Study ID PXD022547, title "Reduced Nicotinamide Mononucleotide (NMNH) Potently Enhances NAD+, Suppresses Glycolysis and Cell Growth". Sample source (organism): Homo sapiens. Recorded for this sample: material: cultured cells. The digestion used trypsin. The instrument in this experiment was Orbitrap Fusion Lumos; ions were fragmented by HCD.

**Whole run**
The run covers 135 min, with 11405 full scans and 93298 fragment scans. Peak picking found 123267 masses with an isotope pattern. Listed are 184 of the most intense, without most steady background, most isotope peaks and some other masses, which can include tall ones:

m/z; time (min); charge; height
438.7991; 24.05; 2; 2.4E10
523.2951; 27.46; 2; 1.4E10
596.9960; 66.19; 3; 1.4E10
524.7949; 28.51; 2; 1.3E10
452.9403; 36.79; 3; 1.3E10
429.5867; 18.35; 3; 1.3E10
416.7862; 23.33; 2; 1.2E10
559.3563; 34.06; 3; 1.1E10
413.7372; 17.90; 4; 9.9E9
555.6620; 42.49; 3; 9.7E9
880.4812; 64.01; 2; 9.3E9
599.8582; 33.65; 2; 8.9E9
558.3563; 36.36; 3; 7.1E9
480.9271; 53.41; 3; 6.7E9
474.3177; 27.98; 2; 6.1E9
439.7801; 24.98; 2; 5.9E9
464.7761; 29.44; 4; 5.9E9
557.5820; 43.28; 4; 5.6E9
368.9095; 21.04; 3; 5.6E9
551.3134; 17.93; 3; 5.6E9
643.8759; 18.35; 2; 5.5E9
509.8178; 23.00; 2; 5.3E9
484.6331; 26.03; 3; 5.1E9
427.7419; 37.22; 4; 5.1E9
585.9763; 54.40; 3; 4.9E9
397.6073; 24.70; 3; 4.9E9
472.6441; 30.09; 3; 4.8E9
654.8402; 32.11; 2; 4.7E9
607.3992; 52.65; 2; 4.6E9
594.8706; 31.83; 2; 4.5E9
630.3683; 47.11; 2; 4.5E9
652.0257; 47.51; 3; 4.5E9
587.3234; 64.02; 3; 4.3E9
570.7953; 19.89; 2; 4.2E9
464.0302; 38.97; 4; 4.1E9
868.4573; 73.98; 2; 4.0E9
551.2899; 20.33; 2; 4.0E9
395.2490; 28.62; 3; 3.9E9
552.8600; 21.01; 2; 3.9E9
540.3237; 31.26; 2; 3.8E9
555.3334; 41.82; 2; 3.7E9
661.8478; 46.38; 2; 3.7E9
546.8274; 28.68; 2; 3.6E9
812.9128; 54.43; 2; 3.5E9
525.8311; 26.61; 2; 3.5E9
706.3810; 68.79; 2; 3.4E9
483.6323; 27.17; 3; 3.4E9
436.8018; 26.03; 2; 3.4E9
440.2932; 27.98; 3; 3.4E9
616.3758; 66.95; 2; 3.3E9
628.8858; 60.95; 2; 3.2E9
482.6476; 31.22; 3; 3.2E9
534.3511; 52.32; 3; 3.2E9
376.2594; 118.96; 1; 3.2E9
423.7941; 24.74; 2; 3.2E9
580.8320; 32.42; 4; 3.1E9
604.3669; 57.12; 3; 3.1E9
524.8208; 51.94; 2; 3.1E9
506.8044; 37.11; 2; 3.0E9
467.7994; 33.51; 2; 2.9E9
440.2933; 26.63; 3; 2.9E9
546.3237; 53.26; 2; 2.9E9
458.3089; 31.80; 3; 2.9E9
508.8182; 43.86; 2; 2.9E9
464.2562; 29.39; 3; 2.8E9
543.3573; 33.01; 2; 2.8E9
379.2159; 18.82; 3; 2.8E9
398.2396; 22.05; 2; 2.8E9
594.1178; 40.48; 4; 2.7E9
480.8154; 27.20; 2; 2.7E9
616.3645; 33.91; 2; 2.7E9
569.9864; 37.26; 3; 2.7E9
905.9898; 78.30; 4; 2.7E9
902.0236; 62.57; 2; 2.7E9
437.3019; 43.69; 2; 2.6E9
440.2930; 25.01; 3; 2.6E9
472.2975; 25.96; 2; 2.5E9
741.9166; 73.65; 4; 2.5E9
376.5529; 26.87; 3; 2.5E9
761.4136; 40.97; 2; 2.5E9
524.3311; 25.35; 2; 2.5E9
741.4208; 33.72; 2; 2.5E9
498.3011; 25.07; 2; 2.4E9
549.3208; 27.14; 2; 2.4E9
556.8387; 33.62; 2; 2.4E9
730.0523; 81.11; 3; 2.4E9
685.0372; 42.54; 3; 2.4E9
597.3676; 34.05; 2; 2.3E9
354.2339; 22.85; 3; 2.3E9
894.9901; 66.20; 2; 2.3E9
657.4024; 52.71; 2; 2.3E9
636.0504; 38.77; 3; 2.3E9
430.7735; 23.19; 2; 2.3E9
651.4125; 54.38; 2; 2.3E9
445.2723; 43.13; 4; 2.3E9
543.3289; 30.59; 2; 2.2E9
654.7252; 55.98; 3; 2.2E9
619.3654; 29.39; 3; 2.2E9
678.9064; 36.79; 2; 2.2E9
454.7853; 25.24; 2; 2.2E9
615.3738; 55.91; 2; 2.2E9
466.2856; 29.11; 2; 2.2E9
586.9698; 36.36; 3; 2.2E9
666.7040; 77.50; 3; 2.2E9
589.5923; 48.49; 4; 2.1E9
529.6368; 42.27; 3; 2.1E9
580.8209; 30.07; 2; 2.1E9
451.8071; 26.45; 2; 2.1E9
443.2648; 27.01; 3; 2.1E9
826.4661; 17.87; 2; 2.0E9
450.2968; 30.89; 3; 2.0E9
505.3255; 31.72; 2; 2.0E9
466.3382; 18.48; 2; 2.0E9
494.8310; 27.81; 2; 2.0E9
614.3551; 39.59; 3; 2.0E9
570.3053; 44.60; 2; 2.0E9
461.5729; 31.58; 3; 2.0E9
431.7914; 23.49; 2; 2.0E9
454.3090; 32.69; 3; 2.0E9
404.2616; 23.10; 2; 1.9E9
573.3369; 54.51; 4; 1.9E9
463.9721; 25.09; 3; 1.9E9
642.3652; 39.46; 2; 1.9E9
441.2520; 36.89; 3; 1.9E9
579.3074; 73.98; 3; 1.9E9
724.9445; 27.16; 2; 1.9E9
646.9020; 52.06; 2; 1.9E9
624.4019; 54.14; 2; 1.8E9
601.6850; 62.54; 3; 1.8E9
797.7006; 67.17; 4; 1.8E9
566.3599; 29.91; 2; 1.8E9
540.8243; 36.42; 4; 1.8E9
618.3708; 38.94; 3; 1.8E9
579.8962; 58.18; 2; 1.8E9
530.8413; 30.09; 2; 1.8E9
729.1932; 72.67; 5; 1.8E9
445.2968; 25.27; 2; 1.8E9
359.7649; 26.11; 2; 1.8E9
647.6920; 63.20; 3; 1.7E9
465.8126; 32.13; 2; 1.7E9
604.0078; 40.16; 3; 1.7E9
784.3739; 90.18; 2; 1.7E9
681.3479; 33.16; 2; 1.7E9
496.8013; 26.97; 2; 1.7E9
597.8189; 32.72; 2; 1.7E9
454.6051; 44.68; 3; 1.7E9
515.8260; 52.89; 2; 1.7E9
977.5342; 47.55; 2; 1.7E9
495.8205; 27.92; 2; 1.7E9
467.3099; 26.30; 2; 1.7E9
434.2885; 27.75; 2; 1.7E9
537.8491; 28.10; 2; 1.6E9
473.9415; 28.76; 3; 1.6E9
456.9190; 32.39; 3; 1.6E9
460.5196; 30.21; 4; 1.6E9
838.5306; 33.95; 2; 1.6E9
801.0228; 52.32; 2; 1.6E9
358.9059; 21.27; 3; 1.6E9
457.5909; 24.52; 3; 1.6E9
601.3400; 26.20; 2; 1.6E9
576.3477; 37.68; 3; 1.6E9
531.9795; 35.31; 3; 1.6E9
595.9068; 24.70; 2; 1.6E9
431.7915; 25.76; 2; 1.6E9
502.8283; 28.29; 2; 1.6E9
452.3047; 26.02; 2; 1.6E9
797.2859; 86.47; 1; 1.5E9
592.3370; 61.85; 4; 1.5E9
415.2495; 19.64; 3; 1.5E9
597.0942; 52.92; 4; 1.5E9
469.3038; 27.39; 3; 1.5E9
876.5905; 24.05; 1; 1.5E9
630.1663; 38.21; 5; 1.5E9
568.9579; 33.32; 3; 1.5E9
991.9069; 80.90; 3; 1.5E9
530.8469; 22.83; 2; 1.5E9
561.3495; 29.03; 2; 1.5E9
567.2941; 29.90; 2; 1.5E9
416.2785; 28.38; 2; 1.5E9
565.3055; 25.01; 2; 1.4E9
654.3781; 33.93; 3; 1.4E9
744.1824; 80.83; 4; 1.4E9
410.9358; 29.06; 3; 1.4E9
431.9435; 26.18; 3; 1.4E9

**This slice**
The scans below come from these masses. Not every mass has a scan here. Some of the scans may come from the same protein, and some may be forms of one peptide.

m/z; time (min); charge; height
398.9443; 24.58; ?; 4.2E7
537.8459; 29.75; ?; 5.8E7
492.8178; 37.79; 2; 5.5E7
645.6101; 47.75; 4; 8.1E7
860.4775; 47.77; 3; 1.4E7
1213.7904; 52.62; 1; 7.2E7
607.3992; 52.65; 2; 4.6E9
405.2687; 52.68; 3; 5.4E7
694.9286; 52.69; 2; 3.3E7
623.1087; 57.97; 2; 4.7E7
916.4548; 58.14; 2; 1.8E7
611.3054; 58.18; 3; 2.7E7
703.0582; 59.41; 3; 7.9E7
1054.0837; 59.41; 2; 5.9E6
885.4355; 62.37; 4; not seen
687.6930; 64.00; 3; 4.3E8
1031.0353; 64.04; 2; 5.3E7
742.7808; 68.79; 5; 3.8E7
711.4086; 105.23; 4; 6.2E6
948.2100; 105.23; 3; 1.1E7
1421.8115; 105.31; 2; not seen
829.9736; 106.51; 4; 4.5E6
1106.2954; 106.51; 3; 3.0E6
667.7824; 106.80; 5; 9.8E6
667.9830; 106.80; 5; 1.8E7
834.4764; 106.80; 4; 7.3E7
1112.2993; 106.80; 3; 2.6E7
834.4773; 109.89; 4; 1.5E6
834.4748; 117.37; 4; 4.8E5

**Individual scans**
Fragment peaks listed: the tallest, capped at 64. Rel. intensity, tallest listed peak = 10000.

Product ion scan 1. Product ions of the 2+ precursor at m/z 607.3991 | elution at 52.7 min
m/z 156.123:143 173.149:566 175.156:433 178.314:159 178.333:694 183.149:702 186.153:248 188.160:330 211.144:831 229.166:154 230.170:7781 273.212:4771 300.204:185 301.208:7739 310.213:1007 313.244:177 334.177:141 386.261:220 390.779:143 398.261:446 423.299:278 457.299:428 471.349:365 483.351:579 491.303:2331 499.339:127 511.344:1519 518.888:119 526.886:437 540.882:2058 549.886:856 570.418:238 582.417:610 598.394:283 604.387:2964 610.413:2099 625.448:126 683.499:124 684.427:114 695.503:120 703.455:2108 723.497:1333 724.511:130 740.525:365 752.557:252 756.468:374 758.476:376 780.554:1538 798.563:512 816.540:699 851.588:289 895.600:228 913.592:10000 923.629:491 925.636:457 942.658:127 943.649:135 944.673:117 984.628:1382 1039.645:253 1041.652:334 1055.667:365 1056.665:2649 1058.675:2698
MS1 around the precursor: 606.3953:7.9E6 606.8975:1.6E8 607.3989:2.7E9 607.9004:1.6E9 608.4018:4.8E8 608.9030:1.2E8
Explained peaks: 183.149 (internal PL-CO), 211.144 (internal PL), 230.170 (cleaved tag), 273.212 (a1), 301.208 (b1), 310.213 (internal PLV), 398.261 (b2), 423.299 (internal PLVL), 457.299 (y6++), 471.349 (internal LK[TMT6plex]), 483.351 (a3), 491.303 (y2), 511.344 (b3), 540.882 (b6++), 570.418 (internal VLK[TMT6plex]), 582.417 (a4), 598.394 (p-H2O++), 604.387 (y3), 610.413 (b4), 683.499 (internal LVLK[TMT6plex]), 695.503 (a5), 703.455 (y4), 723.497 (b5), 780.554 (internal PLVLK[TMT6plex]), 816.540 (y5), 913.592 (y6)
Candidates:
1) [TMT6plex]-APLVLK[TMT6plex]D (confidence 99%)
From: Parkinson disease protein 7 (PARK7, Q99497)

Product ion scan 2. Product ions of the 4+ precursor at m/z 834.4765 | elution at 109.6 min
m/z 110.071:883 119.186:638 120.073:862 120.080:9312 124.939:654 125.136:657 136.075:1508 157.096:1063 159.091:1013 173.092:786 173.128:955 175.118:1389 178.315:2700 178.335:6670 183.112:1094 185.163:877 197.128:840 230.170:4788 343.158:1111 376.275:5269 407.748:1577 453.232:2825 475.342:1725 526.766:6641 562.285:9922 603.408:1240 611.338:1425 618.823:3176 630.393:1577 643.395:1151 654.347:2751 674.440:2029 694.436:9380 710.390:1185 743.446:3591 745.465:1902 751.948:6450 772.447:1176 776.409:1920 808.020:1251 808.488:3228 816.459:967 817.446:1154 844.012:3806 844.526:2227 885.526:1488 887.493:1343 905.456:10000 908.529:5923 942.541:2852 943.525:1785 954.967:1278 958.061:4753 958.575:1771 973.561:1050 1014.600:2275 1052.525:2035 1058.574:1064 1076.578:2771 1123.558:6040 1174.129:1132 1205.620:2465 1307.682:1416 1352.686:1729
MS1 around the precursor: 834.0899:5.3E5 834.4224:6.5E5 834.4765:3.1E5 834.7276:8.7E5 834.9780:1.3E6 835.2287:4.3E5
Explained peaks: 120.080 (immonium F), 230.170 (cleaved tag), 343.158 (internal PGTS), 376.275 (y1), 475.342 (y2), 603.408 (y3), 611.338 (b5-H2O), 643.395 (internal LN[Deamidated]GK[TMT6plex]), 674.440 (y4), 694.436 (y9++), 743.446 (y10-NH3++), 745.465 (y5), 751.948 (y10++), 776.409 (b6), 808.488 (y11++), 844.012 (y12++), 905.456 (b7), 908.529 (y13++), 958.061 (y14++), 1014.600 (y15++), 1052.525 (b8), 1123.558 (b9), 1307.682 (b11)
Candidates:
1) [TMT6plex]-GPGTSFEFALAIVEALN[Deamidated]GK[TMT6plex]EVAAQVK[TMT6plex] (confidence 98%)
From: Parkinson disease protein 7 (PARK7, Q99497)

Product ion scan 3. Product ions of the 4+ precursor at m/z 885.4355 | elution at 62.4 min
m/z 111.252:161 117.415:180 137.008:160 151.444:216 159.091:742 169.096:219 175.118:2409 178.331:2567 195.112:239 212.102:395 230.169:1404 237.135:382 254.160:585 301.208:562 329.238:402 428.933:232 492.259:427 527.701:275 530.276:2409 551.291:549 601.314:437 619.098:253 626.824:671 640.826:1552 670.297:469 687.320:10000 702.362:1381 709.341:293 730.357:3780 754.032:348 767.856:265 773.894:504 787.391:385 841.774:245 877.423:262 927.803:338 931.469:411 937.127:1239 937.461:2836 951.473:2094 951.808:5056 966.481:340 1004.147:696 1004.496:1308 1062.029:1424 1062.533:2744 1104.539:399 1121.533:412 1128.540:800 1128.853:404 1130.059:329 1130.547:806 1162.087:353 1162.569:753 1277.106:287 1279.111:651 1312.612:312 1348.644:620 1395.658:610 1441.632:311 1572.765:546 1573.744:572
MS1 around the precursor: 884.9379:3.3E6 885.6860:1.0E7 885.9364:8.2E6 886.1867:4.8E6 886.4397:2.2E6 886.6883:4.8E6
Explained peaks: 159.091 (immonium W), 169.096 (internal PA), 175.118 (y1), 195.112 (internal PP), 212.102 (internal PN), 230.169 (cleaved tag), 254.160 (internal PR), 301.208 (b1), 492.259 (b8++), 530.276 (b4), 551.291 (internal PRPAE), 601.314 (b5), 640.826 (b11++), 670.297 (y5-NH3), 687.320 (y5), 702.362 (a6), 730.357 (b6), 767.856 (y13-NH3++), 937.127 (y26+++), 937.461 (y26+++ isotope), 951.473 (b27+++), 951.808 (b27+++ isotope), 966.481 (b8-NH3), 1121.533 (y21-NH3++)
Candidates:
1) [TMT6plex]-AGGDAEPRPAEPPAWAGGARPGPGVWDPNWDR (confidence 90%)
From: Serine/threonine-protein phosphatase PGAM5, mitochondrial (PGAM5, Q96HS1)

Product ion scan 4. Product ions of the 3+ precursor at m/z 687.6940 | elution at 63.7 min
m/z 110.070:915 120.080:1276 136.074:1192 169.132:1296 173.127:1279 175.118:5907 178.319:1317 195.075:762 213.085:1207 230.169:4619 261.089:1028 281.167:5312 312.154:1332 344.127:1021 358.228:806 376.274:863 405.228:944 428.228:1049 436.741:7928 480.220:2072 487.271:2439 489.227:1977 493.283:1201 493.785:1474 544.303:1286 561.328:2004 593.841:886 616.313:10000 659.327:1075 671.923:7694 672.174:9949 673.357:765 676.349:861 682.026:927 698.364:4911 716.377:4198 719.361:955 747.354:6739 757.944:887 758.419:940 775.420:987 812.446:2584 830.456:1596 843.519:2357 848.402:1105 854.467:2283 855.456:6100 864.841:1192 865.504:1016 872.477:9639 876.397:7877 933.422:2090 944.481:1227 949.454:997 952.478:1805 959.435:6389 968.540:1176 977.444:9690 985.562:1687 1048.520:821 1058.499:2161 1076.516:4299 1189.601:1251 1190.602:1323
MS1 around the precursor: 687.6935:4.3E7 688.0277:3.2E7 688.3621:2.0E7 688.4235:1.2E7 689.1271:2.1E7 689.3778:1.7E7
Explained peaks: 175.118 (y1), 230.169 (cleaved tag), 261.089 (internal EM), 281.167 (y4++), 312.154 (internal PVD), 358.228 (b2), 428.228 (y7-NH3++), 436.741 (y7++), 487.271 (b3), 493.283 (y8++), 493.785 (y8++ isotope), 544.303 (y4-NH3), 561.328 (y4), 616.313 (b4), 659.327 (y5-NH3), 676.349 (y5), 698.364 (internal PVDVMR), 719.361 (a5), 747.354 (b5), 775.420 (y6), 848.402 (a6), 854.467 (y7-H2O), 855.456 (y7-NH3), 872.477 (y7), 876.397 (b6), 949.454 (a7), 959.435 (b7-H2O), 968.540 (y8-NH3), 977.444 (b7), 985.562 (y8), 1048.520 (a8), 1058.499 (b8-H2O), 1076.516 (b8), 1189.601 (b9), 1190.602 (b9 isotope)
Candidates:
1) [TMT6plex]-GAEEMETVIPVDVMRR (confidence 99%)
From: Parkinson disease protein 7 (PARK7, Q99497)

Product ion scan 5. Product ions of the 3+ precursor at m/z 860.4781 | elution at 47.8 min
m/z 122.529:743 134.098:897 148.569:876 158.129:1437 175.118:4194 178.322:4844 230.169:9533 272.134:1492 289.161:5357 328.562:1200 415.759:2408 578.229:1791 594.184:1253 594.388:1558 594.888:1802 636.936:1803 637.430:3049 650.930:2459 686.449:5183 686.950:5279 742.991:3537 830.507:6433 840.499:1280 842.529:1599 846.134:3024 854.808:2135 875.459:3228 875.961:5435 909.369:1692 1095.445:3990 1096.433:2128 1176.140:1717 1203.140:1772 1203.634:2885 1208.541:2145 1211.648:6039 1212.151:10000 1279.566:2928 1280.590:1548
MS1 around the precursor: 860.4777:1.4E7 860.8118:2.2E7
Explained peaks: 175.118 (y1), 230.169 (cleaved tag), 272.134 (y2-NH3), 289.161 (y2), 415.759 (b4++), 578.229 (y4), 594.388 (b5++), 594.888 (b5++ isotope), 650.930 (b6++), 686.449 (b7++), 686.950 (b7++ isotope), 742.991 (b8++), 830.507 (b4), 854.808 (p-NH3+++), 875.459 (y12++), 875.961 (y12++ isotope), 909.369 (y7), 1095.445 (y8), 1203.140 (b15++), 1203.634 (b15++ isotope), 1208.541 (y9), 1279.566 (y10)
Candidates:
1) [TMT6plex]-AK[TMT6plex]GDK[TMT6plex]IAIWTTEC[Carbamidomethyl]ENR (confidence 99%)
From: Eukaryotic translation initiation factor 4E (EIF4E, P06730)

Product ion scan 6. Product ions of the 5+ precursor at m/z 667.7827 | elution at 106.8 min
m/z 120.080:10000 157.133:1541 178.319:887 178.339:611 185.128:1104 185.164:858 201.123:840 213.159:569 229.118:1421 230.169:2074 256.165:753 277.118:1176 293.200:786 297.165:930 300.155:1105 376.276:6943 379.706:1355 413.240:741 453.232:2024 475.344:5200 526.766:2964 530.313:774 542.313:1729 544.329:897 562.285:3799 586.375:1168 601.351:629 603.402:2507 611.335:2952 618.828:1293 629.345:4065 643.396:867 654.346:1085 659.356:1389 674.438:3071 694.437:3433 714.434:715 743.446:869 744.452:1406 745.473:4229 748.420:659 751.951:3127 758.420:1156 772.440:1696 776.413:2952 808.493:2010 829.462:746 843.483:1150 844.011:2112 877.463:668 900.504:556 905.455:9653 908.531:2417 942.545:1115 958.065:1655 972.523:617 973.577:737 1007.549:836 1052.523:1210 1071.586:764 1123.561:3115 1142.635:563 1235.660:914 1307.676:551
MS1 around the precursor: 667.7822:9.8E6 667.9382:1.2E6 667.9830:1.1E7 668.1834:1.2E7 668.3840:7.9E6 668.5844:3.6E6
Same neutral mass as scan 2, at another charge, but 3 min earlier. Recurring here: scan 2's y4, y5, y9++, y10++, y11++, y12++, y13++ and y14++.
Explained peaks: 120.080 (immonium F), 157.133 (internal AL-CO), 185.128 (internal AL), 185.164 (internal IV-CO), 201.123 (internal VE-CO), 213.159 (internal IV), 229.118 (internal VE), 230.169 (cleaved tag), 256.165 (internal ALA), 277.118 (internal FE), 300.155 (internal VEA), 376.276 (y1), 413.240 (internal AIVE), 475.344 (y2), 530.313 (internal N[Deamidated]GK[TMT6plex]), 542.313 (b4), 544.329 (internal GK[TMT6plex]E), 586.375 (y3-NH3), 601.351 (a5), 603.402 (y3), 611.335 (b5-H2O), 629.345 (b5), 643.396 (internal LN[Deamidated]GK[TMT6plex]), 659.356 (internal N[Deamidated]GK[TMT6plex]E), 674.438 (y4), 694.437 (y9++), 745.473 (y5), 748.420 (a6), 751.951 (y10++), 776.413 (b6), 808.493 (y11++), 844.011 (y12++), 877.463 (a7), 905.455 (b7), 908.531 (y13++), 958.065 (y14++), 1052.523 (b8), 1123.561 (b9), 1307.676 (b11)
Candidates:
1) [TMT6plex]-GPGTSFEFALAIVEALN[Deamidated]GK[TMT6plex]EVAAQVK[TMT6plex] (confidence 99%)
From: Parkinson disease protein 7 (PARK7, Q99497)

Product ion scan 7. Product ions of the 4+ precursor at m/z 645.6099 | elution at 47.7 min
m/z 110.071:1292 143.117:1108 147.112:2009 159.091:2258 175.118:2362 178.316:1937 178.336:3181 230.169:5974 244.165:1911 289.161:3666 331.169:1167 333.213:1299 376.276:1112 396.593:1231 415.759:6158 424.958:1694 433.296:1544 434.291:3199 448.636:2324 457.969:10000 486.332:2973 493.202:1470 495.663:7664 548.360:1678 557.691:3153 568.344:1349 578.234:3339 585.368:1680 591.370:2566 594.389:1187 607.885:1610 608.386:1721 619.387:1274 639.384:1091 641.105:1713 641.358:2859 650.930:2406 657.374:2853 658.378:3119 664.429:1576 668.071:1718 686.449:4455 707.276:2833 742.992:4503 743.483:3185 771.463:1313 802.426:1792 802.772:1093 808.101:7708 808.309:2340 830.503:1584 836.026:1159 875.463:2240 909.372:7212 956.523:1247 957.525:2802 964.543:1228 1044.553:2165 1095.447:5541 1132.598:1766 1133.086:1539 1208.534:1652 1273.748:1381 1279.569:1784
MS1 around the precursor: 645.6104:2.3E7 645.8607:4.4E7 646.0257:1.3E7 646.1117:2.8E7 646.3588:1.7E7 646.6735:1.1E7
Same neutral mass as scan 5, in a different charge state and at about the same time. Recurring here: that scan's y1, y2, y4, y7, y8, y9, y10 and y12++.
Explained peaks: 159.091 (immonium W), 175.118 (y1), 230.169 (cleaved tag), 289.161 (y2), 396.593 (b5+++), 415.759 (b4++), 434.291 (b6+++), 457.969 (b7+++), 495.663 (b8+++), 557.691 (b9+++), 578.234 (y4), 591.370 (b10+++), 594.389 (b5++), 641.105 (p-H2O++++), 641.358 (p-NH3++++), 650.930 (b6++), 668.071 (b12+++), 686.449 (b7++), 707.276 (y5), 742.992 (b8++), 830.503 (b4), 836.026 (b9++), 875.463 (y12++), 909.372 (y7), 1095.447 (y8), 1208.534 (y9), 1279.569 (y10)
Candidates:
1) [TMT6plex]-AK[TMT6plex]GDK[TMT6plex]IAIWTTEC[Carbamidomethyl]ENR (confidence 99%)
From: Eukaryotic translation initiation factor 4E (EIF4E, P06730)

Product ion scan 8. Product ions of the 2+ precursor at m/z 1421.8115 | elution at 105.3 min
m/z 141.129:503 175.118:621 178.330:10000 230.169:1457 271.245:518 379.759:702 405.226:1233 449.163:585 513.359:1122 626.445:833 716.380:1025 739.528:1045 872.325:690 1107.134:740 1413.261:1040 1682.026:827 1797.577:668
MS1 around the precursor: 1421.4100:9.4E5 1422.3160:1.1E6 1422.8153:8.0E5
Explained peaks: 175.118 (y1), 230.169 (cleaved tag), 405.226 (y3), 513.359 (b3), 626.445 (b4), 716.380 (y6), 739.528 (b5)
Candidates:
1) [TMT6plex]-ALVILAK[TMT6plex]GAEEMETVIPVDVMR (confidence 90%)
From: Parkinson disease protein 7 (PARK7, Q99497)

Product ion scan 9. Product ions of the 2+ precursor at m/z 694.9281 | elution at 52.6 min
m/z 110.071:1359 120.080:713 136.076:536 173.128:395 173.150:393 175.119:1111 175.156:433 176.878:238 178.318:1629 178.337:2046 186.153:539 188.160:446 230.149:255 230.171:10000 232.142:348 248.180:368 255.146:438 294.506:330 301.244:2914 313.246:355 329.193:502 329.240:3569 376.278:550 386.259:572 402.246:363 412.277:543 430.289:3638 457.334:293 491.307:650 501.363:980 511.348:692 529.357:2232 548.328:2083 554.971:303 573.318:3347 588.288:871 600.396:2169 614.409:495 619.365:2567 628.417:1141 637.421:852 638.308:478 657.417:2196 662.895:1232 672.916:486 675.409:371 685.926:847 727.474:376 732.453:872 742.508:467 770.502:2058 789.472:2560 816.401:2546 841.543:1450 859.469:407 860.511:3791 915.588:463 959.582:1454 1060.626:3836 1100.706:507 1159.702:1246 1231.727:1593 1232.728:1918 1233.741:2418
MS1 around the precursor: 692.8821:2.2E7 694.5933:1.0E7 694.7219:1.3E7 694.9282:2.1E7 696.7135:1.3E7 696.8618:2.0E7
Explained peaks: 230.171 (cleaved tag), 301.244 (a1), 329.240 (b1), 412.277 (b2-H2O), 430.289 (b2), 491.307 (y2), 501.363 (a3), 511.348 (b3-H2O), 529.357 (b3), 548.328 (y3), 600.396 (b4), 619.365 (y4), 628.417 (b9++), 657.417 (b5), 685.926 (p-H2O++), 732.453 (y5), 742.508 (a6), 770.502 (b6), 789.472 (y6), 841.543 (b7), 860.511 (y7), 959.582 (y8), 1060.626 (y9)
Candidates:
1) [TMT6plex]-VTVAGLAGK[TMT6plex]D (confidence 99%)
From: Parkinson disease protein 7 (PARK7, Q99497)

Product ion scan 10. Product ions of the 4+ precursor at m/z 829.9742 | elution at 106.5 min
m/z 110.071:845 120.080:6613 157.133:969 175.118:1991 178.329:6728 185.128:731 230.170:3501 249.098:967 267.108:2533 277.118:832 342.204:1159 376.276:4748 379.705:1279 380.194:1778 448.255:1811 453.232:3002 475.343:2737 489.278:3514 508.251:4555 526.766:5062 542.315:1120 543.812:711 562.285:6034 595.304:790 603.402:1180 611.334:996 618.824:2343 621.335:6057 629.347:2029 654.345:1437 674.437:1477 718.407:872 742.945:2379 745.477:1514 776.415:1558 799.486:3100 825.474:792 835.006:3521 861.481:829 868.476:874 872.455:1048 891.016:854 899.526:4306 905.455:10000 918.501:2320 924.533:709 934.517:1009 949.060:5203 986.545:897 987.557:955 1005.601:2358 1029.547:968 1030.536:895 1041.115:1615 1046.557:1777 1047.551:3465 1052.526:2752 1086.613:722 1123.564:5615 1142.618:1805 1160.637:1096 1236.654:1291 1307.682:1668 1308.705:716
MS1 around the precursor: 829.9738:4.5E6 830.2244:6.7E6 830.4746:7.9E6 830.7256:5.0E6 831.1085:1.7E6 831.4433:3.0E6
Compared with scan 2, this peptide measures about 18.01 Da lighter. Shared peaks include scan 2's b8, b9, b11, y1, y2, y3, y4 and y5. Moved by the same mass, divided by the ion's charge: that scan's y10++ to 742.945, y11++ to 799.486, y12++ to 835.006, y13++ to 899.526, y14++ to 949.060.
Explained peaks: 120.080 (immonium F), 157.133 (internal AL-CO), 185.128 (internal AL), 230.170 (cleaved tag), 277.118 (internal FE), 342.204 (internal IVE), 376.276 (y1), 475.343 (y2), 542.315 (b4), 603.402 (y3), 611.334 (b5-H2O), 629.347 (b5), 674.437 (y4), 742.945 (y10++), 745.477 (y5), 776.415 (b6), 799.486 (y11++), 825.474 (p-H2O++++), 835.006 (y12++), 891.016 (y13-NH3++), 899.526 (y13++), 905.455 (b7), 949.060 (y14++), 1005.601 (y15++), 1041.115 (y16++), 1052.526 (b8), 1123.564 (b9), 1236.654 (b10), 1307.682 (b11)
Candidates:
1) [TMT6plex]-GPGTSFEFALAIVEALN[Ammonia-loss]GK[TMT6plex]EVAAQVK[TMT6plex] (confidence 70%)
From: Parkinson disease protein 7 (PARK7, Q99497), if the peptide is right

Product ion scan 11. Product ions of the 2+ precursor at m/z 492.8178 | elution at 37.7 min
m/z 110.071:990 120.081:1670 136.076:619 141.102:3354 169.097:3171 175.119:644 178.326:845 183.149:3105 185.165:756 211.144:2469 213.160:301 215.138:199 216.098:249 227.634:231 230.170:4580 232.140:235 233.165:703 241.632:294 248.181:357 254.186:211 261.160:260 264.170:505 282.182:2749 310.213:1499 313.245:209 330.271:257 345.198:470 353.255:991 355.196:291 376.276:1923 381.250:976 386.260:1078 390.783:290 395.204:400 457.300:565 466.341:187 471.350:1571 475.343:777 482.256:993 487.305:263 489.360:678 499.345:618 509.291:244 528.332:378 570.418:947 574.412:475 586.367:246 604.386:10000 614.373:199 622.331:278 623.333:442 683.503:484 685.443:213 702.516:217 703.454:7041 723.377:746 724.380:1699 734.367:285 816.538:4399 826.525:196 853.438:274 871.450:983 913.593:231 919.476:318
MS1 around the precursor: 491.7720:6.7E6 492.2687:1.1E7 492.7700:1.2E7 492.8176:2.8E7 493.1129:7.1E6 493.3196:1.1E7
Compared with scan 1, this peptide measures about 229.16 Da lighter. Recurring here: that scan's y3, y4, y5, y6 and y6++. Moved by the same mass: scan 1's b2 to 169.097, b3 to 282.182, b4 to 381.250.
Explained peaks: 141.102 (a2), 169.097 (b2), 183.149 (internal PL-CO), 185.165 (internal LV-CO), 211.144 (internal PL), 213.160 (internal LV), 230.170 (cleaved tag), 254.186 (a3), 264.170 (b3-H2O), 282.182 (b3), 310.213 (internal PLV), 353.255 (a4), 381.250 (b4), 457.300 (y6++), 471.350 (internal LK[TMT6plex]), 570.418 (internal VLK[TMT6plex]), 604.386 (y3), 683.503 (internal LVLK[TMT6plex]), 685.443 (y4-H2O), 703.454 (y4), 816.538 (y5), 913.593 (y6)
Candidates:
1) APLVLK[TMT6plex]D (confidence 85%)
From: Parkinson disease protein 7 (PARK7, Q99497)

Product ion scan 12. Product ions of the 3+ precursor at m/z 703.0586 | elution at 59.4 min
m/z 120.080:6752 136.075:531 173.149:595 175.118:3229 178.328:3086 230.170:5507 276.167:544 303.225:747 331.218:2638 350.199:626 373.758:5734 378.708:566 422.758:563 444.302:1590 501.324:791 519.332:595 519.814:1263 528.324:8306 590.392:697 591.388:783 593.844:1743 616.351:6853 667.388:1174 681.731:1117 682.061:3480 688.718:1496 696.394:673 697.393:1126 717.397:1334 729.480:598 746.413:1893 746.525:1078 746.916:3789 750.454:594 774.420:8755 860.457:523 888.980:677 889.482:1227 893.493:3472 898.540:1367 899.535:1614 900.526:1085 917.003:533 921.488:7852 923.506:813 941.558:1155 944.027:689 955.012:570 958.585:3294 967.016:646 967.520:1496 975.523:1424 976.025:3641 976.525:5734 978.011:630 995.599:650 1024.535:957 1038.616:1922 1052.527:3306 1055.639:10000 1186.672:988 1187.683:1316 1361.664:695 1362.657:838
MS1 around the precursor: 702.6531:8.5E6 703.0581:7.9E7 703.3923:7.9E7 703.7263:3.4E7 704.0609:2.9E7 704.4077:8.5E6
Explained peaks: 120.080 (immonium F), 175.118 (y1), 230.170 (cleaved tag), 276.167 (y2), 303.225 (a1), 331.218 (b1), 373.758 (y4++), 422.758 (y5-NH3++), 444.302 (b2), 501.324 (b3), 519.814 (y7-NH3++), 528.324 (y7++), 593.844 (y8++), 616.351 (b4), 717.397 (b5), 729.480 (y4-NH3), 746.413 (y11++), 774.420 (b6), 888.980 (y14++), 889.482 (y14++ isotope), 893.493 (a7), 921.488 (b7), 941.558 (y6-NH3), 958.585 (y6), 1024.535 (a8), 1038.616 (y7-NH3), 1052.527 (b8), 1055.639 (y7), 1186.672 (y8), 1187.683 (y8 isotope), 1361.664 (b11), 1362.657 (b11 isotope)
Candidates:
1) [TMT6plex]-TLGDTGFMPPDK[TMT6plex]ITR (confidence 99%)
From: Serine/threonine-protein phosphatase PGAM5, mitochondrial (PGAM5, Q96HS1)

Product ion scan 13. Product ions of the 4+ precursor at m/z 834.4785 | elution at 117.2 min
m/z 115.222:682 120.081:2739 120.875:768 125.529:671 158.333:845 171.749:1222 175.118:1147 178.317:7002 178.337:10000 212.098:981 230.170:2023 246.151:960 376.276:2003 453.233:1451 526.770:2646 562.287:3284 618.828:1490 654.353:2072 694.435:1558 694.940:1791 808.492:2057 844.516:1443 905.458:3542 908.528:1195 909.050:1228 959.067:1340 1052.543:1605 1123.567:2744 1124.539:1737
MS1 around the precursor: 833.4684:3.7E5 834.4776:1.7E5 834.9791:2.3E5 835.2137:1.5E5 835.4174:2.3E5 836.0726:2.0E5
Same neutral mass as scan 6, at another charge, but 10 min later. Recurring here: scan 6's b7, b8, b9, y1, y9++, y11++ and y13++.
Explained peaks: 120.081 (immonium F), 230.170 (cleaved tag), 376.276 (y1), 694.435 (y9++), 694.940 (y9++ isotope), 808.492 (y11++), 905.458 (b7), 908.528 (y13++), 1052.543 (b8), 1123.567 (b9)
Candidates:
1) [TMT6plex]-GPGTSFEFALAIVEALN[Deamidated]GK[TMT6plex]EVAAQVK[TMT6plex] (confidence 90%)
From: Parkinson disease protein 7 (PARK7, Q99497)

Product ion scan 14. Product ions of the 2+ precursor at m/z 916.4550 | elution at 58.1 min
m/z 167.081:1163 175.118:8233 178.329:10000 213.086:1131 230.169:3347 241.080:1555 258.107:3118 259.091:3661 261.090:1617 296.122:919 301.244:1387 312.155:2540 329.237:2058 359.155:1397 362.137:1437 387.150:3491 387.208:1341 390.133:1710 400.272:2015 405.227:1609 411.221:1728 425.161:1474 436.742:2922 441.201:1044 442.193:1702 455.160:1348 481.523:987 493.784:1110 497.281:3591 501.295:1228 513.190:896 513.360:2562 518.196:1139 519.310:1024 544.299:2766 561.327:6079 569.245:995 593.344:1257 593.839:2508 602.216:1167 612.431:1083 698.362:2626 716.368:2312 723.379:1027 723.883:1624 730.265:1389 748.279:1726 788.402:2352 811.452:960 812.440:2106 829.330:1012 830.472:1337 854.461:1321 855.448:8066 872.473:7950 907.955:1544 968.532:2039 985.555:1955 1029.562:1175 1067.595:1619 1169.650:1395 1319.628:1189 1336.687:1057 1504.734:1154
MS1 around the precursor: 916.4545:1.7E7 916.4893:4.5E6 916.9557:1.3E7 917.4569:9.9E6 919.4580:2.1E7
Compared with scan 4, this peptide measures about 229.16 Da lighter. The peaks in common include scan 4's y1, y4, y7 and y8. Moved by the same mass: that scan's b3 to 258.107, b4 to 387.150, b7 to 748.279.
Explained peaks: 175.118 (y1), 258.107 (b3), 312.155 (internal PVD), 359.155 (a4), 362.137 (internal MET), 387.150 (b4), 390.133 (internal EEM), 411.221 (internal PVDV), 544.299 (y4-NH3), 561.327 (y4), 593.344 (y10++), 698.362 (internal PVDVMR), 723.379 (y12++), 723.883 (y12++ isotope), 730.265 (b7-H2O), 748.279 (b7), 829.330 (b8-H2O), 854.461 (y7-H2O), 855.448 (y7-NH3), 872.473 (y7), 968.532 (y8-NH3), 985.555 (y8), 1067.595 (y9-NH3)
Candidates:
1) GAEEMETVIPVDVMRR (confidence 99%)
From: Parkinson disease protein 7 (PARK7, Q99497)

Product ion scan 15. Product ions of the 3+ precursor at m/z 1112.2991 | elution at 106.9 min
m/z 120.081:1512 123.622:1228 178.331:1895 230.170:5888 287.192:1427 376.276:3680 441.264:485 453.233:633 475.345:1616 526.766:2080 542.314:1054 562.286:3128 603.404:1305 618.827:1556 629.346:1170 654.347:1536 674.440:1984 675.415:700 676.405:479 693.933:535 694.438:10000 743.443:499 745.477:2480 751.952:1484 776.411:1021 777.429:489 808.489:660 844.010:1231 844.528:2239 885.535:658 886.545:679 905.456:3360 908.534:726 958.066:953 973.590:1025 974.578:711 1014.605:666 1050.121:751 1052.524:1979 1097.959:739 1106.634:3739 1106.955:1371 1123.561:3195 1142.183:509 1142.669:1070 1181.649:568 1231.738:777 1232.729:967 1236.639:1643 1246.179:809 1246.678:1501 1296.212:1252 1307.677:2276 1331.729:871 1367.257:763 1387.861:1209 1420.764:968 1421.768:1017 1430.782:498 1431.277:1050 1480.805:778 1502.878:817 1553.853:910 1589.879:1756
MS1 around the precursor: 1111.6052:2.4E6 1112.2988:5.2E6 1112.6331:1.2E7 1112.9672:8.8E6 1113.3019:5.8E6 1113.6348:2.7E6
The same neutral mass as scan 2, in a different charge state, but 3 min earlier. Recurring here: that scan's y5, y9++, y10++, y11++, y12++, y13++, y14++ and y15++.
Explained peaks: 120.081 (immonium F), 230.170 (cleaved tag), 287.192 (b1), 376.276 (y1), 441.264 (b3), 475.345 (y2), 542.314 (b4), 603.404 (y3), 629.346 (b5), 674.440 (y4), 694.438 (y9++), 743.443 (y10-NH3++), 745.477 (y5), 751.952 (y10++), 776.411 (b6), 808.489 (y11++), 844.010 (y12++), 905.456 (b7), 908.534 (y13++), 958.066 (y14++), 973.590 (y7), 1014.605 (y15++), 1050.121 (y16++), 1052.524 (b8), 1106.634 (p-NH3+++), 1123.561 (b9), 1142.183 (y18++), 1181.649 (b19++), 1236.639 (b10), 1246.179 (b20++), 1246.678 (b20++ isotope), 1307.677 (b11), 1387.861 (y9), 1420.764 (b12), 1421.768 (b24-H2O++), 1430.782 (b24++), 1431.277 (b24++ isotope), 1502.878 (y10)
Candidates:
1) [TMT6plex]-GPGTSFEFALAIVEALN[Deamidated]GK[TMT6plex]EVAAQVK[TMT6plex] (confidence 99%)
From: Parkinson disease protein 7 (PARK7, Q99497)

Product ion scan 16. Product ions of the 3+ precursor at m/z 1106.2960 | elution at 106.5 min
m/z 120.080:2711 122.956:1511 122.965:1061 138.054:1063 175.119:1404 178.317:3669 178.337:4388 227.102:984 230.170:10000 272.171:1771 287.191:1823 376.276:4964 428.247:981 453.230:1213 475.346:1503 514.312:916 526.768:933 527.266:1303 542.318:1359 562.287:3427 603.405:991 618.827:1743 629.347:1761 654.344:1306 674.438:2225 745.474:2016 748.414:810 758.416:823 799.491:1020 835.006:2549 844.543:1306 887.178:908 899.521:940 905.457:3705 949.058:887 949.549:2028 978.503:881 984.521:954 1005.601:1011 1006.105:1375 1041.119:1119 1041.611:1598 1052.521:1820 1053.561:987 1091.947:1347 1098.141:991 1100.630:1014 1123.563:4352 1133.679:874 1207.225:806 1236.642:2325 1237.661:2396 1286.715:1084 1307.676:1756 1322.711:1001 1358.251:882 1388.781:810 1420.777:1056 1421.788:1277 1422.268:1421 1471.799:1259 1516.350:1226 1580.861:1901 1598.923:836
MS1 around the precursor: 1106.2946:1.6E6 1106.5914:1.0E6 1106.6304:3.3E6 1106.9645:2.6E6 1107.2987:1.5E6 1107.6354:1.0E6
Against scan 15, the neutral mass is about 18.01 Da lighter. Shared peaks include that scan's b10, b11, b12, y1, y2, y3, y4 and y5. Shifted by that mass, divided by the ion's charge: that scan's b24++ to 1421.788, y11++ to 799.491, y12++ to 835.006, y13++ to 899.521, y14++ to 949.058.
Explained peaks: 120.080 (immonium F), 230.170 (cleaved tag), 287.191 (b1), 376.276 (y1), 475.346 (y2), 542.318 (b4), 603.405 (y3), 629.347 (b5), 674.438 (y4), 745.474 (y5), 758.416 (b6-H2O), 799.491 (y11++), 835.006 (y12++), 844.543 (y6), 899.521 (y13++), 905.457 (b7), 949.058 (y14++), 1005.601 (y15++), 1006.105 (y15++ isotope), 1041.119 (y16++), 1052.521 (b8), 1100.630 (p-NH3+++), 1123.563 (b9), 1236.642 (b10), 1286.715 (b21++), 1307.676 (b11), 1420.777 (b12), 1421.788 (b24++)
Candidates:
1) [TMT6plex]-GPGTSFEFALAIVEALN[Ammonia-loss]GK[TMT6plex]EVAAQVK[TMT6plex] (confidence 70%)
From: Parkinson disease protein 7 (PARK7, Q99497), if the peptide is right

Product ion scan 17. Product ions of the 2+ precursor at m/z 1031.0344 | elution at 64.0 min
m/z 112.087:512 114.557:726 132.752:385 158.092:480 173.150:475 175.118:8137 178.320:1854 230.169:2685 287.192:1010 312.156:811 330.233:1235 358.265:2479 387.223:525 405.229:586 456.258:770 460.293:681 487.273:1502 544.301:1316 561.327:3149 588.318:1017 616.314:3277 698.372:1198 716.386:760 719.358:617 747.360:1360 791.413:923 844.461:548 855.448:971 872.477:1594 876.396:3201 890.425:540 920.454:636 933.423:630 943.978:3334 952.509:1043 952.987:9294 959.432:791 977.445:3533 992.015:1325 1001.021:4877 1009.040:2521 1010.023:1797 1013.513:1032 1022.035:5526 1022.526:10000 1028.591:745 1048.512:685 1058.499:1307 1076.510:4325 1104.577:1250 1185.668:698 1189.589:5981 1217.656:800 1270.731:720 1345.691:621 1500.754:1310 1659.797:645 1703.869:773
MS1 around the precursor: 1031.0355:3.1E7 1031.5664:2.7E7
The same neutral mass as scan 4, at another charge and at about the same time. Shared peaks include scan 4's b5, b6, b7, b8, b9, y1, y4 and y7.
Explained peaks: 112.087 (immonium R-NH3), 158.092 (y1-NH3), 175.118 (y1), 230.169 (cleaved tag), 287.192 (b1), 312.156 (internal PVD), 330.233 (a2), 487.273 (b3), 544.301 (y4-NH3), 561.327 (y4), 588.318 (a4), 616.314 (b4), 719.358 (a5), 747.360 (b5), 855.448 (y7-NH3), 872.477 (y7), 876.396 (b6), 943.978 (b15++), 959.432 (b7-H2O), 977.445 (b7), 1022.035 (p-H2O++), 1022.526 (p-NH3++), 1048.512 (a8), 1058.499 (b8-H2O), 1076.510 (b8), 1185.668 (y10), 1189.589 (b9), 1500.754 (b12), 1703.869 (y14)
Candidates:
1) [TMT6plex]-GAEEMETVIPVDVMRR (confidence 99%)
From: Parkinson disease protein 7 (PARK7, Q99497)

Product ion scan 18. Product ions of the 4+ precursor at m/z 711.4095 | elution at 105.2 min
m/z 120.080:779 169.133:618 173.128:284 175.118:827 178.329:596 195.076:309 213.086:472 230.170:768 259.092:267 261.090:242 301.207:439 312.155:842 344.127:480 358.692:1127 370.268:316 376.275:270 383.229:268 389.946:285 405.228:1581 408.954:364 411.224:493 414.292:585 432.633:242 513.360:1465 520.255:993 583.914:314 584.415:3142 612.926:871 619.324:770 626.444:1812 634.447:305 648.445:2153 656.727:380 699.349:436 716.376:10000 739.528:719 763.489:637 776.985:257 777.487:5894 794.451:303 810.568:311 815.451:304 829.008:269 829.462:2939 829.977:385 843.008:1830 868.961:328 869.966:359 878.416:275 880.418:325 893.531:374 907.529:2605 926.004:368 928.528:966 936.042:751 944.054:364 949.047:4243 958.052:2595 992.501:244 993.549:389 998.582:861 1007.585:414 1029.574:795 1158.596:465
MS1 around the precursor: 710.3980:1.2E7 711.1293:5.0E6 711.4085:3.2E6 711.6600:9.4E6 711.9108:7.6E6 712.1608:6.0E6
Same neutral mass as scan 8, at another charge and at about the same time. The peaks in common include scan 8's b3, b4, b5, y1, y3 and y6.
Explained peaks: 175.118 (y1), 230.170 (cleaved tag), 259.092 (internal EE), 261.090 (internal EM), 301.207 (b1), 312.155 (internal PVD), 358.692 (y6++), 405.228 (y3), 411.224 (internal PVDV), 414.292 (b2), 513.360 (b3), 520.255 (y4), 584.415 (b7++), 612.926 (b8++), 619.324 (y5), 626.444 (b4), 648.445 (b9++), 699.349 (y6-NH3), 716.376 (y6), 739.528 (b5), 777.487 (b11++), 810.568 (b6), 829.462 (y7), 843.008 (b12++), 907.529 (b13++), 928.528 (y8), 949.047 (b14-H2O++), 958.052 (b14++), 998.582 (b15-H2O++), 1007.585 (b15++), 1029.574 (y9)
Candidates:
1) [TMT6plex]-ALVILAK[TMT6plex]GAEEMETVIPVDVMR (confidence 99%)
From: Parkinson disease protein 7 (PARK7, Q99497)

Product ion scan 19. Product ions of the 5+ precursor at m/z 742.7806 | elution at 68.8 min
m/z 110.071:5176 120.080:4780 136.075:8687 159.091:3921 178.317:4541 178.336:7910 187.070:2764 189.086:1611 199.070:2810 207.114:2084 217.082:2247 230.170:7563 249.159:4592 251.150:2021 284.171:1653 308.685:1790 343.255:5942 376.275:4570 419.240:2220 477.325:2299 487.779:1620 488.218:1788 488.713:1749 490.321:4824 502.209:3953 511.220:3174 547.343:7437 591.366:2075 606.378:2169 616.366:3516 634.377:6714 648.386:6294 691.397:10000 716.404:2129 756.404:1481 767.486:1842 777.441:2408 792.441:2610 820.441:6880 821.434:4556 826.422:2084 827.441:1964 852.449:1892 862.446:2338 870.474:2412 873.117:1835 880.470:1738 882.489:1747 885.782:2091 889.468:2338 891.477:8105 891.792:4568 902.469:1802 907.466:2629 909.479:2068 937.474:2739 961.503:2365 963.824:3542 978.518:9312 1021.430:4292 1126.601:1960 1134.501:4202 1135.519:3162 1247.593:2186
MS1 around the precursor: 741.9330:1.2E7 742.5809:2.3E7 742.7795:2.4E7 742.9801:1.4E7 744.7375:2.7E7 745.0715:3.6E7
Explained peaks: nothing assigned
Candidates: unassigned

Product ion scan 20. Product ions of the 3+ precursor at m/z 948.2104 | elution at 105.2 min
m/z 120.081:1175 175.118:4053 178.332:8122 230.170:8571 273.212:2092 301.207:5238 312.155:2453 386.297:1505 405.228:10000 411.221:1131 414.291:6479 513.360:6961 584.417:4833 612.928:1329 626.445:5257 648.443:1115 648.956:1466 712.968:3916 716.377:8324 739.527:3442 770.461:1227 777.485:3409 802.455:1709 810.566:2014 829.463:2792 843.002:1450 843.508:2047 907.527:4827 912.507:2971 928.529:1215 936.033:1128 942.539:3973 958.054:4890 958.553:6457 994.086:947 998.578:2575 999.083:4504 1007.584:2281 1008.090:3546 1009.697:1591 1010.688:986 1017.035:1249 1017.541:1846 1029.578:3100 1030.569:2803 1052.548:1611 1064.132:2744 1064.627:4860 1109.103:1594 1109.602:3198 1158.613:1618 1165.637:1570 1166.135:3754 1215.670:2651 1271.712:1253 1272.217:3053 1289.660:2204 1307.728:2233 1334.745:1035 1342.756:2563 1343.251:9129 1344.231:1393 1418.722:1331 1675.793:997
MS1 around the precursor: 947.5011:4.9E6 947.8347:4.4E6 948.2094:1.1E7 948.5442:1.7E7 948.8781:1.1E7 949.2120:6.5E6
The same neutral mass as scan 18, in a different charge state and at about the same time. Recurring here: that scan's b14++, b15++, y1, y3, y6, y7, y8 and y9.
Explained peaks: 175.118 (y1), 230.170 (cleaved tag), 273.212 (a1), 301.207 (b1), 312.155 (internal PVD), 386.297 (a2), 405.228 (y3), 411.221 (internal PVDV), 414.291 (b2), 513.360 (b3), 584.417 (b7++), 612.928 (b8++), 626.445 (b4), 648.443 (b9++), 712.968 (b10++), 716.377 (y6), 739.527 (b5), 777.485 (b11++), 810.566 (b6), 829.463 (y7), 843.002 (b12++), 843.508 (b12++ isotope), 907.527 (b13++), 928.529 (y8), 942.539 (p-NH3+++), 958.054 (b14++), 958.553 (b14++ isotope), 998.578 (b15-H2O++), 999.083 (b15-NH3++), 1007.584 (b15++), 1008.090 (b15++ isotope), 1017.035 (y16++), 1017.541 (y16++ isotope), 1029.578 (y9), 1052.548 (y17++), 1064.132 (b16++), 1064.627 (b16++ isotope), 1109.103 (y18++), 1109.602 (y18++ isotope), 1158.613 (y10), 1165.637 (y19++), 1166.135 (y19++ isotope), 1271.712 (y21++), 1272.217 (y21++ isotope), 1289.660 (y11), 1334.745 (b21++), 1418.722 (y12), 1675.793 (y15)
Candidates:
1) [TMT6plex]-ALVILAK[TMT6plex]GAEEMETVIPVDVMR (confidence 99%)
From: Parkinson disease protein 7 (PARK7, Q99497)

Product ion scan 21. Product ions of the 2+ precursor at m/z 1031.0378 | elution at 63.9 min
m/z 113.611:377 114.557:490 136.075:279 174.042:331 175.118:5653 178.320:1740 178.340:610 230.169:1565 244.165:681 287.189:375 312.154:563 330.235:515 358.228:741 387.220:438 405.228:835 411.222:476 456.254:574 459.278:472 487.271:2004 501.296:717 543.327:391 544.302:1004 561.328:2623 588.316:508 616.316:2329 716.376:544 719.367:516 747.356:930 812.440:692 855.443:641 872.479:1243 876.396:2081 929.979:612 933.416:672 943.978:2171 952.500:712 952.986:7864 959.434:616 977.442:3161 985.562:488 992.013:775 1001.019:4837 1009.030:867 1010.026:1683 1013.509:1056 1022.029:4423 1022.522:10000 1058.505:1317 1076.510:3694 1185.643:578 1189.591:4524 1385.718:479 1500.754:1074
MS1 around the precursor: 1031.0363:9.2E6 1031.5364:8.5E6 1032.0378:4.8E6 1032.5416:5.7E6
Same neutral mass as scan 4, in a different charge state and at about the same time. Shared peaks include scan 4's b6, b7, b8, b9, y1, y4, y7 and y8.
Explained peaks: 175.118 (y1), 230.169 (cleaved tag), 287.189 (b1), 312.154 (internal PVD), 330.235 (a2), 358.228 (b2), 387.220 (internal VMR), 411.222 (internal PVDV), 459.278 (a3), 487.271 (b3), 544.302 (y4-NH3), 561.328 (y4), 588.316 (a4), 616.316 (b4), 747.356 (b5), 855.443 (y7-NH3), 872.479 (y7), 876.396 (b6), 943.978 (b15++), 959.434 (b7-H2O), 977.442 (b7), 985.562 (y8), 1022.029 (p-H2O++), 1022.522 (p-NH3++), 1058.505 (b8-H2O), 1076.510 (b8), 1189.591 (b9), 1385.718 (b11), 1500.754 (b12)
Candidates:
1) [TMT6plex]-GAEEMETVIPVDVMRR (confidence 99%)
From: Parkinson disease protein 7 (PARK7, Q99497)

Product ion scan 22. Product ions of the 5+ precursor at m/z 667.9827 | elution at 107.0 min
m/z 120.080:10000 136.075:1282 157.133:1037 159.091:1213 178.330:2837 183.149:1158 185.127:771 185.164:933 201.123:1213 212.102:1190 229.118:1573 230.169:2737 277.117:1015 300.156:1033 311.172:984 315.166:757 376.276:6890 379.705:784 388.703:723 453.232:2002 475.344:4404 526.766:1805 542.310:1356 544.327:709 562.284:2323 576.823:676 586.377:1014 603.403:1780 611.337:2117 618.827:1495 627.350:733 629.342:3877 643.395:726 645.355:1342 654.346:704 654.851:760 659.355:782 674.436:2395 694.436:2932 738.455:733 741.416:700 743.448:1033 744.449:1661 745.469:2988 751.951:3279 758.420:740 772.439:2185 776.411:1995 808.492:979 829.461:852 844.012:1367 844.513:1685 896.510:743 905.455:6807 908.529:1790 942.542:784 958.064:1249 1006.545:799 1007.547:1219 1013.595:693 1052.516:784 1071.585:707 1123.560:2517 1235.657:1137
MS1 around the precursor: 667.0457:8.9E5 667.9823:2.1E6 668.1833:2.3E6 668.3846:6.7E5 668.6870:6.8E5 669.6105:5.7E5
Explained peaks: 120.080 (immonium F), 157.133 (internal AL-CO), 185.127 (internal AL), 201.123 (internal VE-CO), 229.118 (internal VE), 230.169 (cleaved tag), 277.117 (internal FE), 300.156 (internal VEA), 376.276 (y1), 475.344 (y2), 542.310 (b4), 544.327 (internal GK[TMT6plex]E), 586.377 (y3-NH3), 603.403 (y3), 611.337 (b5-H2O), 629.342 (b5), 643.395 (internal LN[Deamidated]GK[TMT6plex]), 659.355 (internal N[Deamidated]GK[TMT6plex]E), 674.436 (y4), 694.436 (y9++), 745.469 (y5), 751.951 (y10++), 776.411 (b6), 808.492 (y11++), 844.012 (y12++), 844.513 (y12++ isotope), 905.455 (b7), 908.529 (y13++), 958.064 (y14++), 1052.516 (b8), 1123.560 (b9)
Candidates:
1) [TMT6plex]-GPGTSFEFALAIVEALN[Deamidated]GK[TMT6plex]EVAAQVK[TMT6plex] as its M+1 isotope (confidence 90%)
From: Parkinson disease protein 7 (PARK7, Q99497)

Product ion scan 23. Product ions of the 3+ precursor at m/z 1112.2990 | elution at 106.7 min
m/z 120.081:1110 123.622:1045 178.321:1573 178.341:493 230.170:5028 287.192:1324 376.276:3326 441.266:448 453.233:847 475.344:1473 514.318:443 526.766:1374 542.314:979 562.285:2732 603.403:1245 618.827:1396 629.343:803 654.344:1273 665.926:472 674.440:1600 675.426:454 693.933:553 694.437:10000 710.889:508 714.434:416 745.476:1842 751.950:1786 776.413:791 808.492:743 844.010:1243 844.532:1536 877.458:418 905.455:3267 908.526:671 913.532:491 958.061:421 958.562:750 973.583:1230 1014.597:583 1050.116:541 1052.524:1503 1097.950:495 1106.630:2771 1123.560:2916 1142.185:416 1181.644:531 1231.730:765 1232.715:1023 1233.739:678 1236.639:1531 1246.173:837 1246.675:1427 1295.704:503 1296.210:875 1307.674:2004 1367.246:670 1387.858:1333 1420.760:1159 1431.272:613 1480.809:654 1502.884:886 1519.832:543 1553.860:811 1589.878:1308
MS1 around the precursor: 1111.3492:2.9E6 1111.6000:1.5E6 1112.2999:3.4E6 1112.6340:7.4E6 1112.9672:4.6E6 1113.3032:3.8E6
Same precursor as scan 15 and at about the same time. Shared peaks include scan 15's y10++, y11++, y12++, y13++, y14++, y15++, y16++ and y18++.
Explained peaks: 120.081 (immonium F), 230.170 (cleaved tag), 287.192 (b1), 376.276 (y1), 441.266 (b3), 475.344 (y2), 514.318 (a4), 542.314 (b4), 603.403 (y3), 629.343 (b5), 665.926 (y8++), 674.440 (y4), 694.437 (y9++), 745.476 (y5), 751.950 (y10++), 776.413 (b6), 808.492 (y11++), 844.010 (y12++), 844.532 (y6), 877.458 (a7), 905.455 (b7), 908.526 (y13++), 958.061 (y14++), 958.562 (y14++ isotope), 973.583 (y7), 1014.597 (y15++), 1050.116 (y16++), 1052.524 (b8), 1106.630 (p-NH3+++), 1123.560 (b9), 1142.185 (y18++), 1181.644 (b19++), 1236.639 (b10), 1246.173 (b20++), 1246.675 (b20++ isotope), 1295.704 (b21++), 1296.210 (b21++ isotope), 1307.674 (b11), 1387.858 (y9), 1420.760 (b12), 1502.884 (y10), 1519.832 (b13)
Candidates:
1) [TMT6plex]-GPGTSFEFALAIVEALN[Deamidated]GK[TMT6plex]EVAAQVK[TMT6plex] (confidence 99%)
From: Parkinson disease protein 7 (PARK7, Q99497)

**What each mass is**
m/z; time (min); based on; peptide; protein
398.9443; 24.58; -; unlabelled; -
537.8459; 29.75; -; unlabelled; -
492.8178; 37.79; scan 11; APLVLK[TMT6plex]D; PARK7
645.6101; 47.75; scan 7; [TMT6plex]-AK[TMT6plex]GDK[TMT6plex]IAIWTTEC[Carbamidomethyl]ENR; EIF4E
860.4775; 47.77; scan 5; [TMT6plex]-AK[TMT6plex]GDK[TMT6plex]IAIWTTEC[Carbamidomethyl]ENR; EIF4E
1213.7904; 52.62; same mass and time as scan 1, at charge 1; [TMT6plex]-APLVLK[TMT6plex]D; PARK7
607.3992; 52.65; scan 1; [TMT6plex]-APLVLK[TMT6plex]D; PARK7
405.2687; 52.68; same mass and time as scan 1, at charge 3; [TMT6plex]-APLVLK[TMT6plex]D; PARK7
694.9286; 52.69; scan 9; [TMT6plex]-VTVAGLAGK[TMT6plex]D; PARK7
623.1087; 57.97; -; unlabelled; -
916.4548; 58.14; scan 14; GAEEMETVIPVDVMRR; PARK7
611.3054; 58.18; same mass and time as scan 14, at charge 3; GAEEMETVIPVDVMRR; PARK7
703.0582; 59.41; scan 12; [TMT6plex]-TLGDTGFMPPDK[TMT6plex]ITR; PGAM5
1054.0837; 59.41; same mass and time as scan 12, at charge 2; [TMT6plex]-TLGDTGFMPPDK[TMT6plex]ITR; PGAM5
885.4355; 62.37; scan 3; [TMT6plex]-AGGDAEPRPAEPPAWAGGARPGPGVWDPNWDR; PGAM5
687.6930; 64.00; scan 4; [TMT6plex]-GAEEMETVIPVDVMRR; PARK7
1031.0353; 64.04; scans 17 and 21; [TMT6plex]-GAEEMETVIPVDVMRR; PARK7
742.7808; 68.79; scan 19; unlabelled; -
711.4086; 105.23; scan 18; [TMT6plex]-ALVILAK[TMT6plex]GAEEMETVIPVDVMR; PARK7
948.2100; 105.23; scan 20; [TMT6plex]-ALVILAK[TMT6plex]GAEEMETVIPVDVMR; PARK7
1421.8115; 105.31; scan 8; [TMT6plex]-ALVILAK[TMT6plex]GAEEMETVIPVDVMR; PARK7
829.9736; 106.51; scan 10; [TMT6plex]-GPGTSFEFALAIVEALN[Ammonia-loss]GK[TMT6plex]EVAAQVK[TMT6plex] (uncertain); PARK7, if the peptide is right
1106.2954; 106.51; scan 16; [TMT6plex]-GPGTSFEFALAIVEALN[Ammonia-loss]GK[TMT6plex]EVAAQVK[TMT6plex] (uncertain); PARK7, if the peptide is right
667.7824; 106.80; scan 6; [TMT6plex]-GPGTSFEFALAIVEALN[Deamidated]GK[TMT6plex]EVAAQVK[TMT6plex]; PARK7
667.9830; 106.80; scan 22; [TMT6plex]-GPGTSFEFALAIVEALN[Deamidated]GK[TMT6plex]EVAAQVK[TMT6plex] as its M+1 isotope; PARK7
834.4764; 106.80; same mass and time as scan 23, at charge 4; [TMT6plex]-GPGTSFEFALAIVEALN[Deamidated]GK[TMT6plex]EVAAQVK[TMT6plex]; PARK7
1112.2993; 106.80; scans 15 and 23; [TMT6plex]-GPGTSFEFALAIVEALN[Deamidated]GK[TMT6plex]EVAAQVK[TMT6plex]; PARK7
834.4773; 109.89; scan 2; [TMT6plex]-GPGTSFEFALAIVEALN[Deamidated]GK[TMT6plex]EVAAQVK[TMT6plex]; PARK7
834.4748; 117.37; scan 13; [TMT6plex]-GPGTSFEFALAIVEALN[Deamidated]GK[TMT6plex]EVAAQVK[TMT6plex]; PARK7

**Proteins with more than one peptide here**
- Scans 1, 2, 4, 6, 8, 9, 11, 13, 14, 15, 17, 18, 20, 21, 22 and 23: 5 peptides of Parkinson disease protein 7 (PARK7, Q99497). These scans cover residues 6-28, 33-42 and 157-189 of its 189 residues. Scans 10 and 16 may belong here too.
- Scans 3 and 12: 2 peptides of Serine/threonine-protein phosphatase PGAM5, mitochondrial (PGAM5, Q96HS1). These scans cover residues 33-64 and 274-288 of its 289 residues.